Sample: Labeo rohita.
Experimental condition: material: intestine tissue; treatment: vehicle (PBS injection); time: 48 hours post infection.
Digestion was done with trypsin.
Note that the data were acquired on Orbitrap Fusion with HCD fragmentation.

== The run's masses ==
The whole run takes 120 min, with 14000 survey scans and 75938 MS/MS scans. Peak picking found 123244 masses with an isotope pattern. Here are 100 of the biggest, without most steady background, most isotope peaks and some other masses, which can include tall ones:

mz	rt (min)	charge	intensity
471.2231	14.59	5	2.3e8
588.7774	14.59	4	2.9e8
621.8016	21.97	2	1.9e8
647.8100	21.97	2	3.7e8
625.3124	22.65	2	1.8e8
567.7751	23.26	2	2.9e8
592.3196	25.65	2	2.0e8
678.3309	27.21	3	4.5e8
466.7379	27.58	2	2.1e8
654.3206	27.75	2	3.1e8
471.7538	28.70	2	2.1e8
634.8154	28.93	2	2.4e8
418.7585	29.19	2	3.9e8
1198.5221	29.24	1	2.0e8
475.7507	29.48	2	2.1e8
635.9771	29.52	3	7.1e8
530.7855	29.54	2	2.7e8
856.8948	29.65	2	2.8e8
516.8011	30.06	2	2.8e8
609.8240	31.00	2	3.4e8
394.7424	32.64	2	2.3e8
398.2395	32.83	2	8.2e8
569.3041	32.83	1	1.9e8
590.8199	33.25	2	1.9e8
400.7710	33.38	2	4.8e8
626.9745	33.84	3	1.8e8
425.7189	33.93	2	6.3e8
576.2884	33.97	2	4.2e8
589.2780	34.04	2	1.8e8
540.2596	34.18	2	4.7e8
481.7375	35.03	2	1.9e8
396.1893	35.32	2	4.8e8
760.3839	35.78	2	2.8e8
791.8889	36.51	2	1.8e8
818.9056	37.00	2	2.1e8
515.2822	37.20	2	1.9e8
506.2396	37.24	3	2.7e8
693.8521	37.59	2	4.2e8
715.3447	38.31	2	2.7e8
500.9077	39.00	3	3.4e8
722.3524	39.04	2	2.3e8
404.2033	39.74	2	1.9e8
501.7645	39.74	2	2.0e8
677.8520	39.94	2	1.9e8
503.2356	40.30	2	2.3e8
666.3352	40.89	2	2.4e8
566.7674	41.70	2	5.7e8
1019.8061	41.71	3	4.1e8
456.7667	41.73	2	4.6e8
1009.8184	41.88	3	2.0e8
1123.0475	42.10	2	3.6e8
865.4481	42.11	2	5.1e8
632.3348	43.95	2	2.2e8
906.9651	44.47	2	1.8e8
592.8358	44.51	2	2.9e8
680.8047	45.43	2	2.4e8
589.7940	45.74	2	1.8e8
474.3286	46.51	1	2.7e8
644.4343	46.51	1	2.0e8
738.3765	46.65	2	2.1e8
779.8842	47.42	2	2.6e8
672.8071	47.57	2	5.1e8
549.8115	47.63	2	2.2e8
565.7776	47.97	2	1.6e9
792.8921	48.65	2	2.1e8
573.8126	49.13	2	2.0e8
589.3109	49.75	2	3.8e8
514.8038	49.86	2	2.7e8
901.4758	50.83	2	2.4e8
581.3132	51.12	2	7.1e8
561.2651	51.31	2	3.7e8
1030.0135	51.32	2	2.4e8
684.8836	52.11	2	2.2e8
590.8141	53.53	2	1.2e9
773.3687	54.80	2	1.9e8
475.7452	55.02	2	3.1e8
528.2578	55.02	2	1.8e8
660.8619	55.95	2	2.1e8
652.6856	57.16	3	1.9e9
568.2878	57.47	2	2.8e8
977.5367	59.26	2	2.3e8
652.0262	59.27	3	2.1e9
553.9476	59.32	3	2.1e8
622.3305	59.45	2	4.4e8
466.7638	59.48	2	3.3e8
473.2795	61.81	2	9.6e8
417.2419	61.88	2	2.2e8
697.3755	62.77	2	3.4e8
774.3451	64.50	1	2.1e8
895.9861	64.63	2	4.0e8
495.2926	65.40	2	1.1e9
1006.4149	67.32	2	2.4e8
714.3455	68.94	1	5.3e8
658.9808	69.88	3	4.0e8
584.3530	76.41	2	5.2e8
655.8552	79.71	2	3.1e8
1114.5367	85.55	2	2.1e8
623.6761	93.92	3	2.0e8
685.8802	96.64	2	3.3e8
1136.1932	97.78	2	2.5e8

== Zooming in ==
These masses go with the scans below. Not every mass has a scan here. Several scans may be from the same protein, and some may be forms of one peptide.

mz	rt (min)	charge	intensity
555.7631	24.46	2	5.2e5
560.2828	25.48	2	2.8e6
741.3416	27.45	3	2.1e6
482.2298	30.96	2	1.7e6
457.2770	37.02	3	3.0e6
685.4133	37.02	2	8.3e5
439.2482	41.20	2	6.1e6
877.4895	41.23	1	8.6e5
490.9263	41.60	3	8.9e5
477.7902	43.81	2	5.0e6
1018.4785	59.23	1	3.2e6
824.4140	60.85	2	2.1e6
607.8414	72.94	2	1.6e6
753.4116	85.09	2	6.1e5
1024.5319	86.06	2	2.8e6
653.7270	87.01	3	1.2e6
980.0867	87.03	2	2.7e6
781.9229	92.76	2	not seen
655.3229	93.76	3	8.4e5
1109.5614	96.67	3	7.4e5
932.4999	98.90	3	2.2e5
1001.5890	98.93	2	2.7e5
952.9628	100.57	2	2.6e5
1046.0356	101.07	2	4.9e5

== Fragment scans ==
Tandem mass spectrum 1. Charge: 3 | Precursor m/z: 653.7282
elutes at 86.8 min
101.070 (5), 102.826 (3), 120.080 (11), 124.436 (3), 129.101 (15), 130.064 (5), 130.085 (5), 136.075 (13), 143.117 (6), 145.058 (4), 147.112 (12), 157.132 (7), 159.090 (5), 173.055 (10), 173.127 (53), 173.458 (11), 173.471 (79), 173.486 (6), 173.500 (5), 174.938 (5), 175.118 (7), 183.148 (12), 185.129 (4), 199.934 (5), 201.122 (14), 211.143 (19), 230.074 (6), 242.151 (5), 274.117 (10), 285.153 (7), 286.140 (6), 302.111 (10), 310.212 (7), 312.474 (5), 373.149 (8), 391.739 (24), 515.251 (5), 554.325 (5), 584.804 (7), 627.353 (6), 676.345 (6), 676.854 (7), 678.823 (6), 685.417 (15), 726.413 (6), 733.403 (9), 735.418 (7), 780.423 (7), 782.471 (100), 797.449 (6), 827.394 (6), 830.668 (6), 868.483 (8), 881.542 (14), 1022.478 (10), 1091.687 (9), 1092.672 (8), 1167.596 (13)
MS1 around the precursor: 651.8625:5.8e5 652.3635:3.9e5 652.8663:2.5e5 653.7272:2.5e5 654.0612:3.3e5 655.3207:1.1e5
Peptide: AVNQSLLAAPLVPPQLTVK
Probability: 90%
Competing matches: none
Source protein: NADH-ubiquinone oxidoreductase 75 kDa mitochondrial-like protein (ROHU_015528, A0A498NNW4)
Ion assignments: {"101.070": "imm Q", "129.101": "y1-H2O", "130.085": "y1-NH3", "143.117": "a2", "147.112": "y1", "285.153": "b3", "310.212": "internal-PLV", "391.739": "y7^2", "685.417": "y6", "726.413": "b7", "780.423": "b8-NH3", "782.471": "y7", "797.449": "b8", "868.483": "b9", "881.542": "y8", "1091.687": "y10"}

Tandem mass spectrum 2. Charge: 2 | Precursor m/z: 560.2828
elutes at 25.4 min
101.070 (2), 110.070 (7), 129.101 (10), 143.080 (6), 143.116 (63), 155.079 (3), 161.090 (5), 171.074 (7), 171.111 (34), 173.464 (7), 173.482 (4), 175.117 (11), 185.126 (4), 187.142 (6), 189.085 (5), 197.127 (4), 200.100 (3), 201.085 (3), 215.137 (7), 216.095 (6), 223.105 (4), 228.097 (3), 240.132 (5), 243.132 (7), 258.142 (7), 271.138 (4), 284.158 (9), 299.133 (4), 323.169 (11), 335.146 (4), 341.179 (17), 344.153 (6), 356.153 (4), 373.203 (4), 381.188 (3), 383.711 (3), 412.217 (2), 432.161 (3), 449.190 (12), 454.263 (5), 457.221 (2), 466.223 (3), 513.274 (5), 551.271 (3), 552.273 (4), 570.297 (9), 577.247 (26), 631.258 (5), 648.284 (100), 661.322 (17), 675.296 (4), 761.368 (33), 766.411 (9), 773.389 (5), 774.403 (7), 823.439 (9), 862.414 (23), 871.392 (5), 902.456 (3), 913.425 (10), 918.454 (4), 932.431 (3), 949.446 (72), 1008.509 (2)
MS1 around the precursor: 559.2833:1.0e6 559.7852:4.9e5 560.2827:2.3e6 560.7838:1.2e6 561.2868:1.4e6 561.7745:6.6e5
Peptide: AVSTIAQNC(cam)R
Probability: 99%
Competing matches: none
Source protein: NADH-ubiquinone oxidoreductase 75 kDa mitochondrial-like protein (ROHU_015528, A0A498NNW4)
Ion assignments: {"101.070": "imm Q", "143.116": "a2", "161.090": "internal-ST-CO", "171.074": "internal-ST-H2O", "171.111": "b2", "175.117": "y1", "185.126": "internal-IA", "187.142": "internal-TI-CO", "189.085": "internal-ST", "197.127": "internal-TI-H2O", "200.100": "internal-AQ", "215.137": "internal-TI", "240.132": "b3-H2O", "258.142": "b3", "335.146": "y2", "341.179": "b4-H2O", "373.203": "internal-STIA", "381.188": "y6^2", "432.161": "y3-NH3", "449.190": "y3", "454.263": "b5-H2O", "466.223": "y8-H2O^2", "551.271": "precursor-H2O^2", "577.247": "y4", "631.258": "y5-NH3", "648.284": "y5", "761.368": "y6", "862.414": "y7", "949.446": "y8"}

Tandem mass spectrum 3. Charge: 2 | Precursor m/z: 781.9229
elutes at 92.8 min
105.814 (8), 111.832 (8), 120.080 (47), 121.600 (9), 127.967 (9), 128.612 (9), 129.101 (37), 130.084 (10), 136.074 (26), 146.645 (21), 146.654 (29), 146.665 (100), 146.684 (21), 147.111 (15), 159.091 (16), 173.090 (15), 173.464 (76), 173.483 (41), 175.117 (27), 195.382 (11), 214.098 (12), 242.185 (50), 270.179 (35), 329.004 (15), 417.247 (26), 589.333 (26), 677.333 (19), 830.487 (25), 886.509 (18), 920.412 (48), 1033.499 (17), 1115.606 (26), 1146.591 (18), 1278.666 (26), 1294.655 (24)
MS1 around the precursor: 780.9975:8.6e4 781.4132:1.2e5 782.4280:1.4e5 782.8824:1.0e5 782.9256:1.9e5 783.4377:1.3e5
Peptide: (cam)-VLFLLGADAGC(cam)ITR
Probability: 35%
Competing matches: none
Source protein: NADH-ubiquinone oxidoreductase 75 kDa mitochondrial-like protein (ROHU_015528, A0A498NNW4), if the peptide is right
Ion assignments: {"120.080": "imm F", "129.101": "a1", "175.117": "y1", "242.185": "a2", "270.179": "b2", "417.247": "b3", "677.333": "y6", "886.509": "b8", "920.412": "y9", "1033.499": "y10", "1146.591": "y11"}

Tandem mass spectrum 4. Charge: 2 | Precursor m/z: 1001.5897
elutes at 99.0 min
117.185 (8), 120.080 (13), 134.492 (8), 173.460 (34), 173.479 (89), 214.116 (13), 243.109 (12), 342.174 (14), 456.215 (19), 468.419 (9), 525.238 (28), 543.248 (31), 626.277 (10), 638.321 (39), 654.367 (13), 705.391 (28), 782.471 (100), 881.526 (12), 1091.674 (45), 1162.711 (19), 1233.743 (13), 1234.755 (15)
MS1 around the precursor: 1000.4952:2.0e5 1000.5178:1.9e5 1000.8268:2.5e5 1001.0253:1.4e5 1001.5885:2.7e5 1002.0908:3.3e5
Peptide: (carb)-AVNQSLLAAPLVPPQLTVK
Probability: 40%
Competing matches: none
Source protein: NADH-ubiquinone oxidoreductase 75 kDa mitochondrial-like protein (ROHU_015528, A0A498NNW4), if the peptide is right
Ion assignments: {"214.116": "b2", "243.109": "internal-NQ", "342.174": "internal-VNQ", "456.215": "b4", "525.238": "b5-H2O", "543.248": "b5", "638.321": "b6-H2O", "782.471": "y7", "1091.674": "y10", "1162.711": "y11", "1233.743": "y12", "1234.755": "y12 13C"}

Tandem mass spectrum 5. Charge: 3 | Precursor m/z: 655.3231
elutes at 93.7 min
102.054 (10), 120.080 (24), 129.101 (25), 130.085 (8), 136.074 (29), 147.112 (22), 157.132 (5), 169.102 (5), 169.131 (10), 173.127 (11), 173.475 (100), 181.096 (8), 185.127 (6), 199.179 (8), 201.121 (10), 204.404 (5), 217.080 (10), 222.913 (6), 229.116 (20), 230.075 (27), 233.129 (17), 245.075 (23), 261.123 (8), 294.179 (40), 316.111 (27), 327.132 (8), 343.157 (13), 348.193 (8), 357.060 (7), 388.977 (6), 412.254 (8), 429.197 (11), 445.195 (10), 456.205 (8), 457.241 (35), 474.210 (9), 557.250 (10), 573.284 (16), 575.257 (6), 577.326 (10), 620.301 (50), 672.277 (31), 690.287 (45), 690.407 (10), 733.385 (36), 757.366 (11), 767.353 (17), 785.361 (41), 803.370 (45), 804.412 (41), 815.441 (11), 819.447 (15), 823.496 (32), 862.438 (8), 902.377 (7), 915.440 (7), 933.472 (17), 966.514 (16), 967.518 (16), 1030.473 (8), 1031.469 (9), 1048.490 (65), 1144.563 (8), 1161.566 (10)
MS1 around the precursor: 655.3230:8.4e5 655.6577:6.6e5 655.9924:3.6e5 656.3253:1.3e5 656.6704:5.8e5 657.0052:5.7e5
Peptide: ETKDTDIIDEAIYYFK
Probability: 99%
Competing matches: none
Source protein: GPN-loop GTPase 3 (ROHU_016226, A0A498NKJ5)
Ion assignments: {"102.054": "a1", "120.080": "imm F", "129.101": "y1-H2O", "130.085": "y1-NH3", "136.074": "imm Y", "147.112": "y1", "157.132": "internal-AI-CO", "185.127": "internal-AI", "201.121": "internal-DI-CO", "217.080": "internal-DT", "229.116": "internal-DI", "245.075": "internal-DE", "294.179": "y2", "316.111": "internal-DEA", "327.132": "internal-YY", "429.197": "internal-IDEA", "456.205": "b4-H2O", "457.241": "y3", "474.210": "b4", "557.250": "b5-H2O", "575.257": "b5", "620.301": "y4", "672.277": "b6-H2O", "690.287": "b6", "733.385": "y5", "785.361": "b7-H2O", "803.370": "b7", "804.412": "y6", "933.472": "y7", "1030.473": "y8-H2O", "1031.469": "b9", "1048.490": "y8", "1161.566": "y9"}

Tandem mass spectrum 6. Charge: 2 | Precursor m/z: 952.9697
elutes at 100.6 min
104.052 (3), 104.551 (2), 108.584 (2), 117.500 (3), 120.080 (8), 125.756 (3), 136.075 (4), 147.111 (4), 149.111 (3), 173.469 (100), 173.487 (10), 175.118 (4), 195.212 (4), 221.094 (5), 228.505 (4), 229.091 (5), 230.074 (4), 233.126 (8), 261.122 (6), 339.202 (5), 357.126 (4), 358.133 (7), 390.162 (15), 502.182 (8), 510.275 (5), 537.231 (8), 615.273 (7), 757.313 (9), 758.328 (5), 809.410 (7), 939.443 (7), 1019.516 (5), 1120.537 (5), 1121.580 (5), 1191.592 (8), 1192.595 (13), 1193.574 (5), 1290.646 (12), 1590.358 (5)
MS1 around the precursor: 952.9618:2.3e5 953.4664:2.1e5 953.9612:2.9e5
Peptide: (carb)-DASGQLVATTWEDVLTR
Probability: 40%
Competing matches: none
Source protein: NADH-ubiquinone oxidoreductase 75 kDa mitochondrial-like protein (ROHU_015528, A0A498NNW4), if the peptide is right
Ion assignments: {"175.118": "y1", "230.074": "b2", "502.182": "b5", "615.273": "b6", "1019.516": "y8", "1120.537": "y9", "1191.592": "y10", "1290.646": "y11"}

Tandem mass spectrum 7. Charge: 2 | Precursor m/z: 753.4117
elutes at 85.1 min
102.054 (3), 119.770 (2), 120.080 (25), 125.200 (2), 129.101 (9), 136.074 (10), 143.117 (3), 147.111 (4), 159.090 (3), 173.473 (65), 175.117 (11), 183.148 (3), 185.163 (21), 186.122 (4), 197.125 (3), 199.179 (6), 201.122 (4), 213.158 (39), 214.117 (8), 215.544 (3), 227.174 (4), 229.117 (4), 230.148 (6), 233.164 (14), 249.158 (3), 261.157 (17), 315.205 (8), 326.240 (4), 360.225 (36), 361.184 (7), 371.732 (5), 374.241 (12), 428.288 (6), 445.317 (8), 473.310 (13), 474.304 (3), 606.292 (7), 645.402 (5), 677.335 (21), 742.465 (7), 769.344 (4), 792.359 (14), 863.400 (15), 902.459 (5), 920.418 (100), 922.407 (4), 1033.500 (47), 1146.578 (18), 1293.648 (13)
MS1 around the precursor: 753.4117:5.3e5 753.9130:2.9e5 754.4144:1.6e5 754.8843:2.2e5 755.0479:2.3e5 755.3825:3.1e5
Peptide: VLFLLGADAGC(cam)ITR
Probability: 99%
Competing matches: none
Source protein: NADH-ubiquinone oxidoreductase 75 kDa mitochondrial-like protein (ROHU_015528, A0A498NNW4)
Ion assignments: {"120.080": "imm F", "175.117": "y1", "185.163": "a2", "199.179": "internal-LL-CO", "213.158": "b2", "227.174": "internal-LL", "233.164": "internal-LF-CO", "261.157": "internal-LF", "360.225": "b3", "374.241": "internal-LFL", "445.317": "a4", "473.310": "b4", "606.292": "y5", "677.335": "y6", "792.359": "y7", "863.400": "y8", "920.418": "y9", "1033.500": "y10", "1146.578": "y11", "1293.648": "y12"}

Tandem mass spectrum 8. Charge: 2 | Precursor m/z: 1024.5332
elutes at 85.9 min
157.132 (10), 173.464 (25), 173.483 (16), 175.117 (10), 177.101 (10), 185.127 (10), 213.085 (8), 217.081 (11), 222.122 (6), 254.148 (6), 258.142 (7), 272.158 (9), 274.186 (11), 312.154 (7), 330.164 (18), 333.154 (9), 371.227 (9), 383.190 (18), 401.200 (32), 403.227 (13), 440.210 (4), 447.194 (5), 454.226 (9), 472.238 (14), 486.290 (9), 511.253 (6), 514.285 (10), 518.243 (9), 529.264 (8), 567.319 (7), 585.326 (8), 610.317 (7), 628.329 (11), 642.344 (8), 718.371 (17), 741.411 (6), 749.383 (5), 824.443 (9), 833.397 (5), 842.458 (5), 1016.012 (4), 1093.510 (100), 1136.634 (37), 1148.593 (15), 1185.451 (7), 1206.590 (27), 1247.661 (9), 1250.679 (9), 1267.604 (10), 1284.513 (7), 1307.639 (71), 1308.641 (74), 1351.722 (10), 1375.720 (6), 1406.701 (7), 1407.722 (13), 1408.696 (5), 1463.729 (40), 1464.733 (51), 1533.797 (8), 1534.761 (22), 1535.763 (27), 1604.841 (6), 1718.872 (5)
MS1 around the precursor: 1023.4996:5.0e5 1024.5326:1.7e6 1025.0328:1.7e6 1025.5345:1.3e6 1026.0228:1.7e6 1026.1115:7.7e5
Peptide: AISELAGVTLPYDTVDEVR
Probability: 99%
Competing matches: none
Source protein: NADH-ubiquinone oxidoreductase 75 kDa mitochondrial-like protein (ROHU_015528, A0A498NNW4)
Ion assignments: {"157.132": "a2", "175.117": "y1", "185.127": "b2", "217.081": "internal-SE", "254.148": "b3-H2O", "258.142": "internal-GVT", "272.158": "b3", "274.186": "y2", "312.154": "internal-ISE-H2O", "330.164": "internal-ISE", "371.227": "internal-GVTL", "383.190": "b4-H2O", "401.200": "b4", "403.227": "y3", "486.290": "a5", "514.285": "b5", "567.319": "b6-H2O", "585.326": "b6", "642.344": "b7", "718.371": "y6", "741.411": "b8", "833.397": "y7", "842.458": "b9", "1016.012": "precursor-NH3^2", "1093.510": "y9", "1206.590": "y10", "1307.639": "y11", "1308.641": "y11 13C", "1406.701": "y12", "1463.729": "y13", "1464.733": "y13 13C", "1534.761": "y14", "1535.763": "y14 13C"}

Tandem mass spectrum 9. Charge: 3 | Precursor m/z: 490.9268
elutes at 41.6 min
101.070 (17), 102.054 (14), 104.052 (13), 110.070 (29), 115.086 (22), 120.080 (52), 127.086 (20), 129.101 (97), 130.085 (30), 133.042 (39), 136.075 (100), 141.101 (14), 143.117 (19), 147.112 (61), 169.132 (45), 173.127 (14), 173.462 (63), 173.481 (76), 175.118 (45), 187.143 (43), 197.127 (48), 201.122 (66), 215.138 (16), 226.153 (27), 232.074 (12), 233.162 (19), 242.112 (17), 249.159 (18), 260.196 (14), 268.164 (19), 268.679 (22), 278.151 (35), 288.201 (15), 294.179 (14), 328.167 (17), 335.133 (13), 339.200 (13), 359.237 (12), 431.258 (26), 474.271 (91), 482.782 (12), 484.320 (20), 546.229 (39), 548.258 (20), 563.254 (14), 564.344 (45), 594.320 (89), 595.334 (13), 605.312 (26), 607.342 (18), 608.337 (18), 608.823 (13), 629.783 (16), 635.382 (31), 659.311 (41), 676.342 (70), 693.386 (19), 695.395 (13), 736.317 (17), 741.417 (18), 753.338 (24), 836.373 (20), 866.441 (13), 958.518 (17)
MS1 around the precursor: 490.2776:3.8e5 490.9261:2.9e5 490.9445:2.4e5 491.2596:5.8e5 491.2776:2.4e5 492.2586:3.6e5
Peptide: APKPVAAC(cam)AMPVMK
Probability: 99%
Competing matches: none
Source protein: NADH-ubiquinone oxidoreductase 75 kDa mitochondrial-like protein (ROHU_015528, A0A498NNW4)
Ion assignments: {"104.052": "imm M", "129.101": "y1-H2O", "130.085": "y1-NH3", "133.042": "imm C(cam)", "141.101": "a2", "147.112": "y1", "268.164": "internal-PVA", "278.151": "y2", "328.167": "internal-MPV", "339.200": "internal-PVAA", "474.271": "y4", "564.344": "b6", "605.312": "y5", "635.382": "b7", "659.311": "y6-NH3", "676.342": "y6", "836.373": "y7", "866.441": "b9"}

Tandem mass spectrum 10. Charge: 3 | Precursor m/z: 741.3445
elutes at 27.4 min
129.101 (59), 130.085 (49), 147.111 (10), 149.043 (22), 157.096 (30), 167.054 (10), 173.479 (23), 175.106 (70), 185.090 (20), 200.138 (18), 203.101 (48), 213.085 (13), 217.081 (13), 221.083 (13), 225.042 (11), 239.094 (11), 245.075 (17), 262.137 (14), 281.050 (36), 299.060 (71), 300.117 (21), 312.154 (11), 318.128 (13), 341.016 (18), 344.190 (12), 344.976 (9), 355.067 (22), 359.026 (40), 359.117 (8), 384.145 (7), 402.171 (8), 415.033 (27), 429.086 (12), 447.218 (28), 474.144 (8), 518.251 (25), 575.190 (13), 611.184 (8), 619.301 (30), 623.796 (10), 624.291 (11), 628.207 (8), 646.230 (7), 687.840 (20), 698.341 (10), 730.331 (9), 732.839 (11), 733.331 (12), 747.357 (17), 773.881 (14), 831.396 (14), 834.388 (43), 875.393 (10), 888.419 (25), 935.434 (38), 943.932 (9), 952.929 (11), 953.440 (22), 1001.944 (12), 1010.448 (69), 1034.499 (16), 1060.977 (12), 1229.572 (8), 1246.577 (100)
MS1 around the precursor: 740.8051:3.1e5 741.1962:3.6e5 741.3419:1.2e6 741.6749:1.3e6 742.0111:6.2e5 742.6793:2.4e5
Peptide: TTDENDTAKPDVTSQTAGQDK
Probability: 90%
Competing matches: none
Source protein: Monocarboxylate transporter 2 (H4Q32_015943, A0ABQ8LI32)
Ion assignments: {"129.101": "y1-H2O", "130.085": "y1-NH3", "147.111": "y1", "175.106": "a2", "185.090": "b2-H2O", "200.138": "internal-AK", "203.101": "b2", "213.085": "internal-PD", "217.081": "internal-TD", "245.075": "internal-DE", "262.137": "y2", "300.117": "b3-H2O", "312.154": "internal-PDV", "318.128": "b3", "359.117": "internal-DEN", "447.218": "y4", "474.144": "internal-DEND", "518.251": "y5", "619.301": "y6", "623.796": "y12^2", "687.840": "y13^2", "730.331": "y7-NH3", "747.357": "y7", "773.881": "y15^2", "831.396": "y16^2", "834.388": "y8", "888.419": "y17^2", "935.434": "y9", "943.932": "y18-H2O^2", "952.929": "y18^2", "953.440": "y18^2 13C", "1001.944": "y19-NH3^2", "1010.448": "y19^2", "1034.499": "y10", "1060.977": "y20^2", "1246.577": "y12"}

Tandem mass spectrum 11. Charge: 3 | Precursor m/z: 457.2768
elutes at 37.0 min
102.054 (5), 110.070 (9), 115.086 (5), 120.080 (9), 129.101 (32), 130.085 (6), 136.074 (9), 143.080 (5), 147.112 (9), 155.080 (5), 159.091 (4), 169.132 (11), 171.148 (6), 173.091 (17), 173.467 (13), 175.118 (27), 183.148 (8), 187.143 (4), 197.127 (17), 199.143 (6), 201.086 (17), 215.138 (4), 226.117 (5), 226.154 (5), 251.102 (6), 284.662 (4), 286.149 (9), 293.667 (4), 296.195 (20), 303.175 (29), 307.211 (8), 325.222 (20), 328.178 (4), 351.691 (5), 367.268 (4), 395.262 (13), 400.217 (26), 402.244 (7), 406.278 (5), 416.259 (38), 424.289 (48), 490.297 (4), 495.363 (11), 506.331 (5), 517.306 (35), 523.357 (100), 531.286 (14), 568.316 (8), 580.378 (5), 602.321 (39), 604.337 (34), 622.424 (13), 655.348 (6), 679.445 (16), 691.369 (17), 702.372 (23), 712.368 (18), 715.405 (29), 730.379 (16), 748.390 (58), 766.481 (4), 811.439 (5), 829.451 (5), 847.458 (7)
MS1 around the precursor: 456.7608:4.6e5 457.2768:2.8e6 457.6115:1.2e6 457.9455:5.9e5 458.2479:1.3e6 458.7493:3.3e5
Peptide: KPVVVVGSSTLQR
Probability: 99%
Competing matches: none
Source protein: NADH-ubiquinone oxidoreductase 75 kDa mitochondrial-like protein (ROHU_015528, A0A498NNW4)
Ion assignments: {"169.132": "internal-PV-CO", "171.148": "internal-VV-CO", "175.118": "y1", "187.143": "internal-TL-CO", "197.127": "internal-PV", "199.143": "internal-VV", "215.138": "internal-TL", "226.154": "b2", "286.149": "y2-NH3", "293.667": "y5-H2O^2", "296.195": "internal-PVV", "303.175": "y2", "307.211": "b3-H2O", "325.222": "b3", "395.262": "internal-PVVV", "406.278": "b4-H2O", "416.259": "y3", "424.289": "b4", "495.363": "a5", "506.331": "b5-NH3", "517.306": "y4", "523.357": "b5", "604.337": "y5", "622.424": "b6", "679.445": "b7", "691.369": "y6", "730.379": "y7-H2O", "748.390": "y7", "766.481": "b8", "829.451": "y8-H2O", "847.458": "y8"}
Probable second peptide in the scan: AEIAELNR, charge 2, m/z 458.25; its peaks: b2 201.086, y3 402.244, y4 531.286, y5 602.321, y6 715.405

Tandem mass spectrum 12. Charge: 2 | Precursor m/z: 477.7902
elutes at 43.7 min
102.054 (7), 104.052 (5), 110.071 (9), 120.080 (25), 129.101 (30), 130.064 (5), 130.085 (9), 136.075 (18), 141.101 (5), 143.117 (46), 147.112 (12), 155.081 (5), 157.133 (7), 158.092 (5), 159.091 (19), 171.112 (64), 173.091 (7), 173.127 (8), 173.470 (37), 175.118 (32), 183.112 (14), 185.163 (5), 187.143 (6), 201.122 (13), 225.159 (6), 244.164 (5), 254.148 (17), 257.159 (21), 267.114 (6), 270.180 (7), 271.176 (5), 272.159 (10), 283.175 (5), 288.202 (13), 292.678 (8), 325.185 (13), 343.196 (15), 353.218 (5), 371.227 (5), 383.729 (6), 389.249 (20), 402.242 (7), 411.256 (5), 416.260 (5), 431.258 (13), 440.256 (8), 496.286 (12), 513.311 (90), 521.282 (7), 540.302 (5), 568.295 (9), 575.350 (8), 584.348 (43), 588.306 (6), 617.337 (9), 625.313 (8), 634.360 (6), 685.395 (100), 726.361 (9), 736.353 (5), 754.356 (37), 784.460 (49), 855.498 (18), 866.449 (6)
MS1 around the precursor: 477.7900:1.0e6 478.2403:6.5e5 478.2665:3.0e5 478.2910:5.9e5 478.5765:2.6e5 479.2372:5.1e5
Peptide: VAVTAPGLAR
Probability: 98%
Competing matches: none
Source protein: NADH-ubiquinone oxidoreductase 75 kDa mitochondrial-like protein (ROHU_015528, A0A498NNW4)
Ion assignments: {"143.117": "a2", "155.081": "internal-PG", "158.092": "y1-NH3", "171.112": "b2", "173.091": "internal-TA", "173.127": "internal-VT-CO", "175.118": "y1", "183.112": "internal-VT-H2O", "201.122": "internal-VT", "254.148": "internal-AVT-H2O", "257.159": "y5^2", "270.180": "b3", "272.159": "internal-AVT", "292.678": "y6^2", "343.196": "internal-AVTA", "353.218": "b4-H2O", "371.227": "b4", "383.729": "y8-H2O^2", "416.260": "y4", "496.286": "y5-NH3", "513.311": "y5", "584.348": "y6", "685.395": "y7", "784.460": "y8", "855.498": "y9"}

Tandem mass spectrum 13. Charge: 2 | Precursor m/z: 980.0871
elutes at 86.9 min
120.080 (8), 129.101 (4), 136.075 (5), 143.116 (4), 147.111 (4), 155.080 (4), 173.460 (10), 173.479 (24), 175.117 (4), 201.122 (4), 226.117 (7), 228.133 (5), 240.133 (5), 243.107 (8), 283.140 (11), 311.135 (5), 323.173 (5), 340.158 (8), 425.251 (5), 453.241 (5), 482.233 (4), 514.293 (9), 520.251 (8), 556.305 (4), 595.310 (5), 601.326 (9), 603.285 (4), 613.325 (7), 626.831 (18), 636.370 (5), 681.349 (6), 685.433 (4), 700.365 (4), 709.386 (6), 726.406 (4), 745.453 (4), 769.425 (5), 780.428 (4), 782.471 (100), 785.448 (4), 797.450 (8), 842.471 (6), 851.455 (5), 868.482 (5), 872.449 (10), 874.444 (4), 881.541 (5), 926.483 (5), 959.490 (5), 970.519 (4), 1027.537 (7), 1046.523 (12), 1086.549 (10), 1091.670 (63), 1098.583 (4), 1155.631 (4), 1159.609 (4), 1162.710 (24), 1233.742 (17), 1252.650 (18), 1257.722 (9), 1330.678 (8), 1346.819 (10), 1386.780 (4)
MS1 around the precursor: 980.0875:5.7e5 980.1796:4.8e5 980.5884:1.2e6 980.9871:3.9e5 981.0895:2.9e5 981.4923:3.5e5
Same neutral mass as scan 1, in a different charge state and at about the same time. Shared peaks include that scan's b7, b8, b9, y1, y6, y7, y8 and y10.
Peptide: AVNQSLLAAPLVPPQLTVK
Probability: 90%
Competing matches: none
Source protein: NADH-ubiquinone oxidoreductase 75 kDa mitochondrial-like protein (ROHU_015528, A0A498NNW4)
Ion assignments: {"129.101": "y1-H2O", "143.116": "a2", "147.111": "y1", "201.122": "internal-SL", "226.117": "internal-PQ", "240.133": "internal-AAP", "243.107": "internal-NQ", "482.233": "b5-H2O", "595.310": "b6-H2O", "613.325": "b6", "636.370": "internal-PPQLTV", "685.433": "y6", "709.386": "b7-NH3", "726.406": "b7", "780.428": "b8-NH3", "782.471": "y7", "797.450": "b8", "851.455": "b9-NH3", "868.482": "b9", "881.541": "y8", "1091.670": "y10", "1162.710": "y11", "1233.742": "y12", "1257.722": "b13-NH3", "1346.819": "y13"}
Probable second peptide in the scan: YFATFGNLSSPAAIMGNAK, charge 2, m/z 980.49; its peaks: b2 311.135, y5 520.251, y10 959.490, y11 1046.523, y12 1159.609

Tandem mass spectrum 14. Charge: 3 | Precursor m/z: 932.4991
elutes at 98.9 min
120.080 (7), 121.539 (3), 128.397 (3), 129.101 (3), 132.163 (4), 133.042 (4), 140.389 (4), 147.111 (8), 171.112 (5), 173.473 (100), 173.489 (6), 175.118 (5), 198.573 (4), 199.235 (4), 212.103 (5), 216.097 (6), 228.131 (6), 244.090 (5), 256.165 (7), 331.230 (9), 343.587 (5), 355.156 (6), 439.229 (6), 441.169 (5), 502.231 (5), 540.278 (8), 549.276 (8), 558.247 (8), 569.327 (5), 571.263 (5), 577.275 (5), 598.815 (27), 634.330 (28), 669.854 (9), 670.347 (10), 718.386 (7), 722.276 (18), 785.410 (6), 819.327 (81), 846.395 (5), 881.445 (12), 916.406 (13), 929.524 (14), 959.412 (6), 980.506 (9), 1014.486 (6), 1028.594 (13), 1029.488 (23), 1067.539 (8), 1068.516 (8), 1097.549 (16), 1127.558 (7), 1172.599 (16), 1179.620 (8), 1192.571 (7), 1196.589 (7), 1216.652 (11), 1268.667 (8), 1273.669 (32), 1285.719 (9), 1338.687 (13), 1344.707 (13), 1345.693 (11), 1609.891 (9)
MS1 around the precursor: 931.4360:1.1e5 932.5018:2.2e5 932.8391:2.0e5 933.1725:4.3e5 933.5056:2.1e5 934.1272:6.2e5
Peptide: VAGALQGVQGSEVAAIAGGMVDAEALVALK
Probability: 90%
Competing matches: none
Source protein: NADH-ubiquinone oxidoreductase 75 kDa mitochondrial-like protein (ROHU_015528, A0A498NNW4)
Ion assignments: {"129.101": "y1-H2O", "147.111": "y1", "171.112": "b2", "228.131": "b3", "256.165": "internal-AAI", "331.230": "y3", "929.524": "y9", "1028.594": "y10", "1097.549": "b12", "1216.652": "y12", "1273.669": "y13", "1338.687": "b15", "1344.707": "y14"}

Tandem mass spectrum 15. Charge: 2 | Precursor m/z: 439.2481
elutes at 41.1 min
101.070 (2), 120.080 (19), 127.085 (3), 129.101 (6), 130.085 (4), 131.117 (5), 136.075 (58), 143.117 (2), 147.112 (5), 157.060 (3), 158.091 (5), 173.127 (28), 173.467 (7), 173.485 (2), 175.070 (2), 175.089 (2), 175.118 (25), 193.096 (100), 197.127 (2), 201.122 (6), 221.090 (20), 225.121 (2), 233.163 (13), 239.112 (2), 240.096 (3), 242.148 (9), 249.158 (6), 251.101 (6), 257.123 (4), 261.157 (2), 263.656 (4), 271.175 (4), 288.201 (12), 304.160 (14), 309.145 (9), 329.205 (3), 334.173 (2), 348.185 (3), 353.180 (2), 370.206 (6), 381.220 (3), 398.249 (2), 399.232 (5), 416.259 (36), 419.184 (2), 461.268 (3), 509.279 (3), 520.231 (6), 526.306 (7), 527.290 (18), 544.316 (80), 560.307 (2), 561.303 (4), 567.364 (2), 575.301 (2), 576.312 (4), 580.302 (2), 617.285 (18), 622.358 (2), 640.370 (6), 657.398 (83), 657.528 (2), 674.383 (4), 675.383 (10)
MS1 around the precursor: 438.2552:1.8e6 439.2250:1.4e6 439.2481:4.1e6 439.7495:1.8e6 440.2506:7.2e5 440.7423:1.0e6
Peptide: GYLQQIR
Probability: 99%
Competing matches: none
Source protein: GPN-loop GTPase 3 (ROHU_016226, A0A498NKJ5)
Ion assignments: {"101.070": "imm Q", "136.075": "imm Y", "158.091": "y1-NH3", "175.118": "y1", "193.096": "a2", "221.090": "b2", "242.148": "internal-LQ", "257.123": "internal-QQ", "271.175": "y2-NH3", "288.201": "y2", "329.205": "y5^2", "334.173": "b3", "370.206": "internal-LQQ", "398.249": "y3-H2O", "399.232": "y3-NH3", "416.259": "y3", "526.306": "y4-H2O", "527.290": "y4-NH3", "544.316": "y4", "640.370": "y5-NH3", "657.398": "y5"}

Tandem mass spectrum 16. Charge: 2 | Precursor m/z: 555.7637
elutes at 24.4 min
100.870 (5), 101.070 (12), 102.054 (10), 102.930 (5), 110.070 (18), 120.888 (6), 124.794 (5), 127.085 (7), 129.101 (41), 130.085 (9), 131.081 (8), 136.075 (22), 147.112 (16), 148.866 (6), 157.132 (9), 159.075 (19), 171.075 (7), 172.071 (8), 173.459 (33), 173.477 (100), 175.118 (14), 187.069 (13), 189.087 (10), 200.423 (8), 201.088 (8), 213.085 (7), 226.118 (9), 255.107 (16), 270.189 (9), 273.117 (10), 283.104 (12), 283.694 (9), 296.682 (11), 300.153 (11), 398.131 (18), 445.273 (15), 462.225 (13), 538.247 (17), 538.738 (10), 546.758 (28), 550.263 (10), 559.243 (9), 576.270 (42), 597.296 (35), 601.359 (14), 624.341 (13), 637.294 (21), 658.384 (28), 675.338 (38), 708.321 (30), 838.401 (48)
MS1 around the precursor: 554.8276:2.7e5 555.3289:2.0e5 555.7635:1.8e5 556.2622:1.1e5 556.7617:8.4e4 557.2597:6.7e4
Peptide: NGTYVNTEGR
Probability: 99%
Competing matches: none
Source protein: NADH-ubiquinone oxidoreductase 75 kDa mitochondrial-like protein (ROHU_015528, A0A498NNW4)
Ion assignments: {"102.054": "imm E", "136.075": "imm Y", "172.071": "b2", "175.118": "y1", "255.107": "b3-H2O", "273.117": "b3", "462.225": "y4", "546.758": "precursor-H2O^2", "559.243": "y5-NH3", "576.270": "y5", "675.338": "y6", "838.401": "y7"}

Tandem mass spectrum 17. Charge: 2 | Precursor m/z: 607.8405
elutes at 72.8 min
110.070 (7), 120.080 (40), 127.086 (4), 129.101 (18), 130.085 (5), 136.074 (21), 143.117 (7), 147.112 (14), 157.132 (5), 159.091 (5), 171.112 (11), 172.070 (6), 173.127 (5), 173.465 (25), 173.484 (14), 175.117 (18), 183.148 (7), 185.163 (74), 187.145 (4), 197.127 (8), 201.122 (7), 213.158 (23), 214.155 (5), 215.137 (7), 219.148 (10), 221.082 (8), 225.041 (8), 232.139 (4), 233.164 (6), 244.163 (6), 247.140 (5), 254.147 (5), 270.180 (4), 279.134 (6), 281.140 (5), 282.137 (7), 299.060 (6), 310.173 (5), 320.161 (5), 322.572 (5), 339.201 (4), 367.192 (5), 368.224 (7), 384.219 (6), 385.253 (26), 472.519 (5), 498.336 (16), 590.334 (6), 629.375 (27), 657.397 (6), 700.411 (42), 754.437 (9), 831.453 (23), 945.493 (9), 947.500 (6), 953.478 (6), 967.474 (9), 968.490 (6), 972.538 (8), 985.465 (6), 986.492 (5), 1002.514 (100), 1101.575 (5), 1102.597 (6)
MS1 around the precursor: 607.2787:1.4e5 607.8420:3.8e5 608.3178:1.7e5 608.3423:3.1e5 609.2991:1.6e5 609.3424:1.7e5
Peptide: LVGNMAMLPLR
Probability: 99%
Competing matches: none
Source protein: GPN-loop GTPase 3 (ROHU_016226, A0A498NKJ5)
Ion assignments: {"172.070": "internal-GN", "175.117": "y1", "185.163": "a2", "213.158": "b2", "270.180": "b3", "367.192": "b4-NH3", "368.224": "y3-NH3", "384.219": "b4", "385.253": "y3", "498.336": "y4", "629.375": "y5", "700.411": "y6", "831.453": "y7", "945.493": "y8", "1002.514": "y9", "1101.575": "y10"}

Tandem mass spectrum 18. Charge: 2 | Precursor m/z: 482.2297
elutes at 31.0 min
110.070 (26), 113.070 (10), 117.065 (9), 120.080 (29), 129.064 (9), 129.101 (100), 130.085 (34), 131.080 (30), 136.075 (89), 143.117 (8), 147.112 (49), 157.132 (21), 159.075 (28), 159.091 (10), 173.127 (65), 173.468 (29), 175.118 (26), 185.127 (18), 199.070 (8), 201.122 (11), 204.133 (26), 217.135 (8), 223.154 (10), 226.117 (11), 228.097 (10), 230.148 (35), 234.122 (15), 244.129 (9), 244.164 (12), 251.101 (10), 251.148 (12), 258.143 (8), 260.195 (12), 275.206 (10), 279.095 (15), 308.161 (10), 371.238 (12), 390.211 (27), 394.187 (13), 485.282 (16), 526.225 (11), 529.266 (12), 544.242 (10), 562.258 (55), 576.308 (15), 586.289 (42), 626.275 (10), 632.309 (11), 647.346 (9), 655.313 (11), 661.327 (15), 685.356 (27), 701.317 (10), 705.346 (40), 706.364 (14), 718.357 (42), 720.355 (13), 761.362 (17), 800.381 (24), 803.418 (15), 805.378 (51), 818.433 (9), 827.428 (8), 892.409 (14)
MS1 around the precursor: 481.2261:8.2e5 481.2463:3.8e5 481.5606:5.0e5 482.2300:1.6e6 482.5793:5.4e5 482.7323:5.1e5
Peptide: ASSGVGDGWK
Probability: 99%
Competing matches: none
Source protein: NADH-ubiquinone oxidoreductase 75 kDa mitochondrial-like protein (ROHU_015528, A0A498NNW4)
Ion assignments: {"129.101": "y1-H2O", "130.085": "y1-NH3", "131.080": "a2", "147.112": "y1", "159.075": "b2", "159.091": "imm W", "226.117": "internal-SGV-H2O", "228.097": "b3-H2O", "244.129": "internal-SGV", "390.211": "y3", "394.187": "y8-H2O^2", "544.242": "y5-H2O", "562.258": "y5", "661.327": "y6", "701.317": "y7-NH3", "805.378": "y8", "892.409": "y9"}

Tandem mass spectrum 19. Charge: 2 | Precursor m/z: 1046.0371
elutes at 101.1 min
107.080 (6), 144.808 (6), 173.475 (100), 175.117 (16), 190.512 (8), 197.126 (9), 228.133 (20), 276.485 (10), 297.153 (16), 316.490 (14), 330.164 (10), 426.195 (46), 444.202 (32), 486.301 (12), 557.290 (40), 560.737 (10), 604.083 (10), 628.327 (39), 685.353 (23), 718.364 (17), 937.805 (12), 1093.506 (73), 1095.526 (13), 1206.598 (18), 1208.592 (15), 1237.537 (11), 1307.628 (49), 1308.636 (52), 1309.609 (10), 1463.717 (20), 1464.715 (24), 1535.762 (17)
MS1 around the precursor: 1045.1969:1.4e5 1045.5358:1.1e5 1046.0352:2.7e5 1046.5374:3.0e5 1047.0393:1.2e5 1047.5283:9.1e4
Relative to scan 8, this peptide measures about 43.01 Da heavier. Recurring here: that scan's y1, y6, y9, y10, y11 and y13. Moved by the same mass: scan 8's b2 to 228.133, b4 to 444.202, b5 to 557.290, b6 to 628.327, b7 to 685.353.
Peptide: (carb)-AISELAGVTLPYDTVDEVR
Probability: 90%
Competing matches: none
Source protein: NADH-ubiquinone oxidoreductase 75 kDa mitochondrial-like protein (ROHU_015528, A0A498NNW4)
Ion assignments: {"175.117": "y1", "228.133": "b2", "297.153": "b3-H2O", "330.164": "internal-ISE", "426.195": "b4-H2O", "444.202": "b4", "557.290": "b5", "628.327": "b6", "685.353": "b7", "718.364": "y6", "1093.506": "y9", "1206.598": "y10", "1307.628": "y11", "1308.636": "y11 13C", "1463.717": "y13", "1464.715": "y13 13C"}

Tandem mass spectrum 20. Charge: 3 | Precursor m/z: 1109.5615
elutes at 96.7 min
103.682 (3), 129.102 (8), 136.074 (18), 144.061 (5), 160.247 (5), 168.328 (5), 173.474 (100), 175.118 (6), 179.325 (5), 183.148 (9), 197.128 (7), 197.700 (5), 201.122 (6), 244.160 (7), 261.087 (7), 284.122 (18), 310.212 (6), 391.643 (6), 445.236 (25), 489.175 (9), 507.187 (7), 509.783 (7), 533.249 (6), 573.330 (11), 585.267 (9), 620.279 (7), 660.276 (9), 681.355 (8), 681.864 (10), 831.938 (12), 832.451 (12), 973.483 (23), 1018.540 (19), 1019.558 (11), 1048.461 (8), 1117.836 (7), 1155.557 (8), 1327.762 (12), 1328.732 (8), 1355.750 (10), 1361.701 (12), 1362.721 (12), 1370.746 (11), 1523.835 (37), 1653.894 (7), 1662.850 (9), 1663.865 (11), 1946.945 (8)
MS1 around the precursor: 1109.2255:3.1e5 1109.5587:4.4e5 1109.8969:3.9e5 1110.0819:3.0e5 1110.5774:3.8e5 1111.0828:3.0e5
Peptide: EMYTLGITNFPIPGEPGFPLNAMYVKPSNK with an M+1 precursor
Probability: 60%
Competing matches: none
Source protein: GPN-loop GTPase 3 (ROHU_016226, A0A498NKJ5), if the peptide is right
Ion assignments: {"129.102": "y1-H2O", "136.074": "imm Y", "261.087": "b2", "284.122": "internal-PGE", "445.236": "y4", "507.187": "b4-H2O", "573.330": "y5", "681.355": "y12^2", "831.938": "y15^2", "973.483": "y18^2", "1361.701": "y12", "1662.850": "y15", "1663.865": "y15 13C"}

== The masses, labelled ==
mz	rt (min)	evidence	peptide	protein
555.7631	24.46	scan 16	NGTYVNTEGR	NADH-ubiquinone oxidoreductase 75 kDa mitochondrial-like protein (A0A498NNW4)
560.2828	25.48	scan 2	AVSTIAQNC(cam)R	NADH-ubiquinone oxidoreductase 75 kDa mitochondrial-like protein (A0A498NNW4)
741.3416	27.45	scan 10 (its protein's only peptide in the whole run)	TTDENDTAKPDVTSQTAGQDK	Monocarboxylate transporter 2 (A0ABQ8LI32) (rests on one peptide)
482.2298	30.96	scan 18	ASSGVGDGWK	NADH-ubiquinone oxidoreductase 75 kDa mitochondrial-like protein (A0A498NNW4)
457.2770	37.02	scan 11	KPVVVVGSSTLQR	NADH-ubiquinone oxidoreductase 75 kDa mitochondrial-like protein (A0A498NNW4)
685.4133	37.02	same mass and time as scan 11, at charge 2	KPVVVVGSSTLQR	NADH-ubiquinone oxidoreductase 75 kDa mitochondrial-like protein (A0A498NNW4)
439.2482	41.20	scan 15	GYLQQIR	GPN-loop GTPase 3 (A0A498NKJ5)
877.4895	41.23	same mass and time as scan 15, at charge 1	GYLQQIR	GPN-loop GTPase 3 (A0A498NKJ5)
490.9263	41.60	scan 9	APKPVAAC(cam)AMPVMK	NADH-ubiquinone oxidoreductase 75 kDa mitochondrial-like protein (A0A498NNW4)
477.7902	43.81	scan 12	VAVTAPGLAR	NADH-ubiquinone oxidoreductase 75 kDa mitochondrial-like protein (A0A498NNW4)
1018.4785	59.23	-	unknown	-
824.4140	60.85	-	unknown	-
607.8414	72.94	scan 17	LVGNMAMLPLR	GPN-loop GTPase 3 (A0A498NKJ5)
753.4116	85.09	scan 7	VLFLLGADAGC(cam)ITR	NADH-ubiquinone oxidoreductase 75 kDa mitochondrial-like protein (A0A498NNW4)
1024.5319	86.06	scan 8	AISELAGVTLPYDTVDEVR	NADH-ubiquinone oxidoreductase 75 kDa mitochondrial-like protein (A0A498NNW4)
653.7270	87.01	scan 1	AVNQSLLAAPLVPPQLTVK	NADH-ubiquinone oxidoreductase 75 kDa mitochondrial-like protein (A0A498NNW4)
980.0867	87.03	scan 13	AVNQSLLAAPLVPPQLTVK	NADH-ubiquinone oxidoreductase 75 kDa mitochondrial-like protein (A0A498NNW4)
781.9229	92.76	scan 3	(cam)-VLFLLGADAGC(cam)ITR (only a guess)	NADH-ubiquinone oxidoreductase 75 kDa mitochondrial-like protein (A0A498NNW4), if the peptide is right
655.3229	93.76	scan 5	ETKDTDIIDEAIYYFK	GPN-loop GTPase 3 (A0A498NKJ5)
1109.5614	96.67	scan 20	EMYTLGITNFPIPGEPGFPLNAMYVKPSNK with an M+1 precursor (uncertain)	GPN-loop GTPase 3 (A0A498NKJ5), if the peptide is right
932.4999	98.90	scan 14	VAGALQGVQGSEVAAIAGGMVDAEALVALK	NADH-ubiquinone oxidoreductase 75 kDa mitochondrial-like protein (A0A498NNW4)
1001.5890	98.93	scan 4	(carb)-AVNQSLLAAPLVPPQLTVK (only a guess)	NADH-ubiquinone oxidoreductase 75 kDa mitochondrial-like protein (A0A498NNW4), if the peptide is right
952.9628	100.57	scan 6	(carb)-DASGQLVATTWEDVLTR (only a guess)	NADH-ubiquinone oxidoreductase 75 kDa mitochondrial-like protein (A0A498NNW4), if the peptide is right
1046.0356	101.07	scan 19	(carb)-AISELAGVTLPYDTVDEVR	NADH-ubiquinone oxidoreductase 75 kDa mitochondrial-like protein (A0A498NNW4)

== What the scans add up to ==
- Scans 1, 2, 7, 8, 9, 11, 12, 13, 14, 16, 18 and 19: 10 peptides of NADH-ubiquinone oxidoreductase 75 kDa mitochondrial-like protein (ROHU_015528, A0A498NNW4). These scans cover residues 92-105, 262-291, 407-419, 428-447, 480-493, 529-538, 544-553, 561-579 and 610-628 of its 1389 residues. Scans 3, 4 and 6 may belong here too.
- Scans 5, 15 and 17: 3 peptides of GPN-loop GTPase 3 (ROHU_016226, A0A498NKJ5). These scans cover residues 277-287, 297-312 and 393-399 of its 425 residues. Scan 20 may belong here too.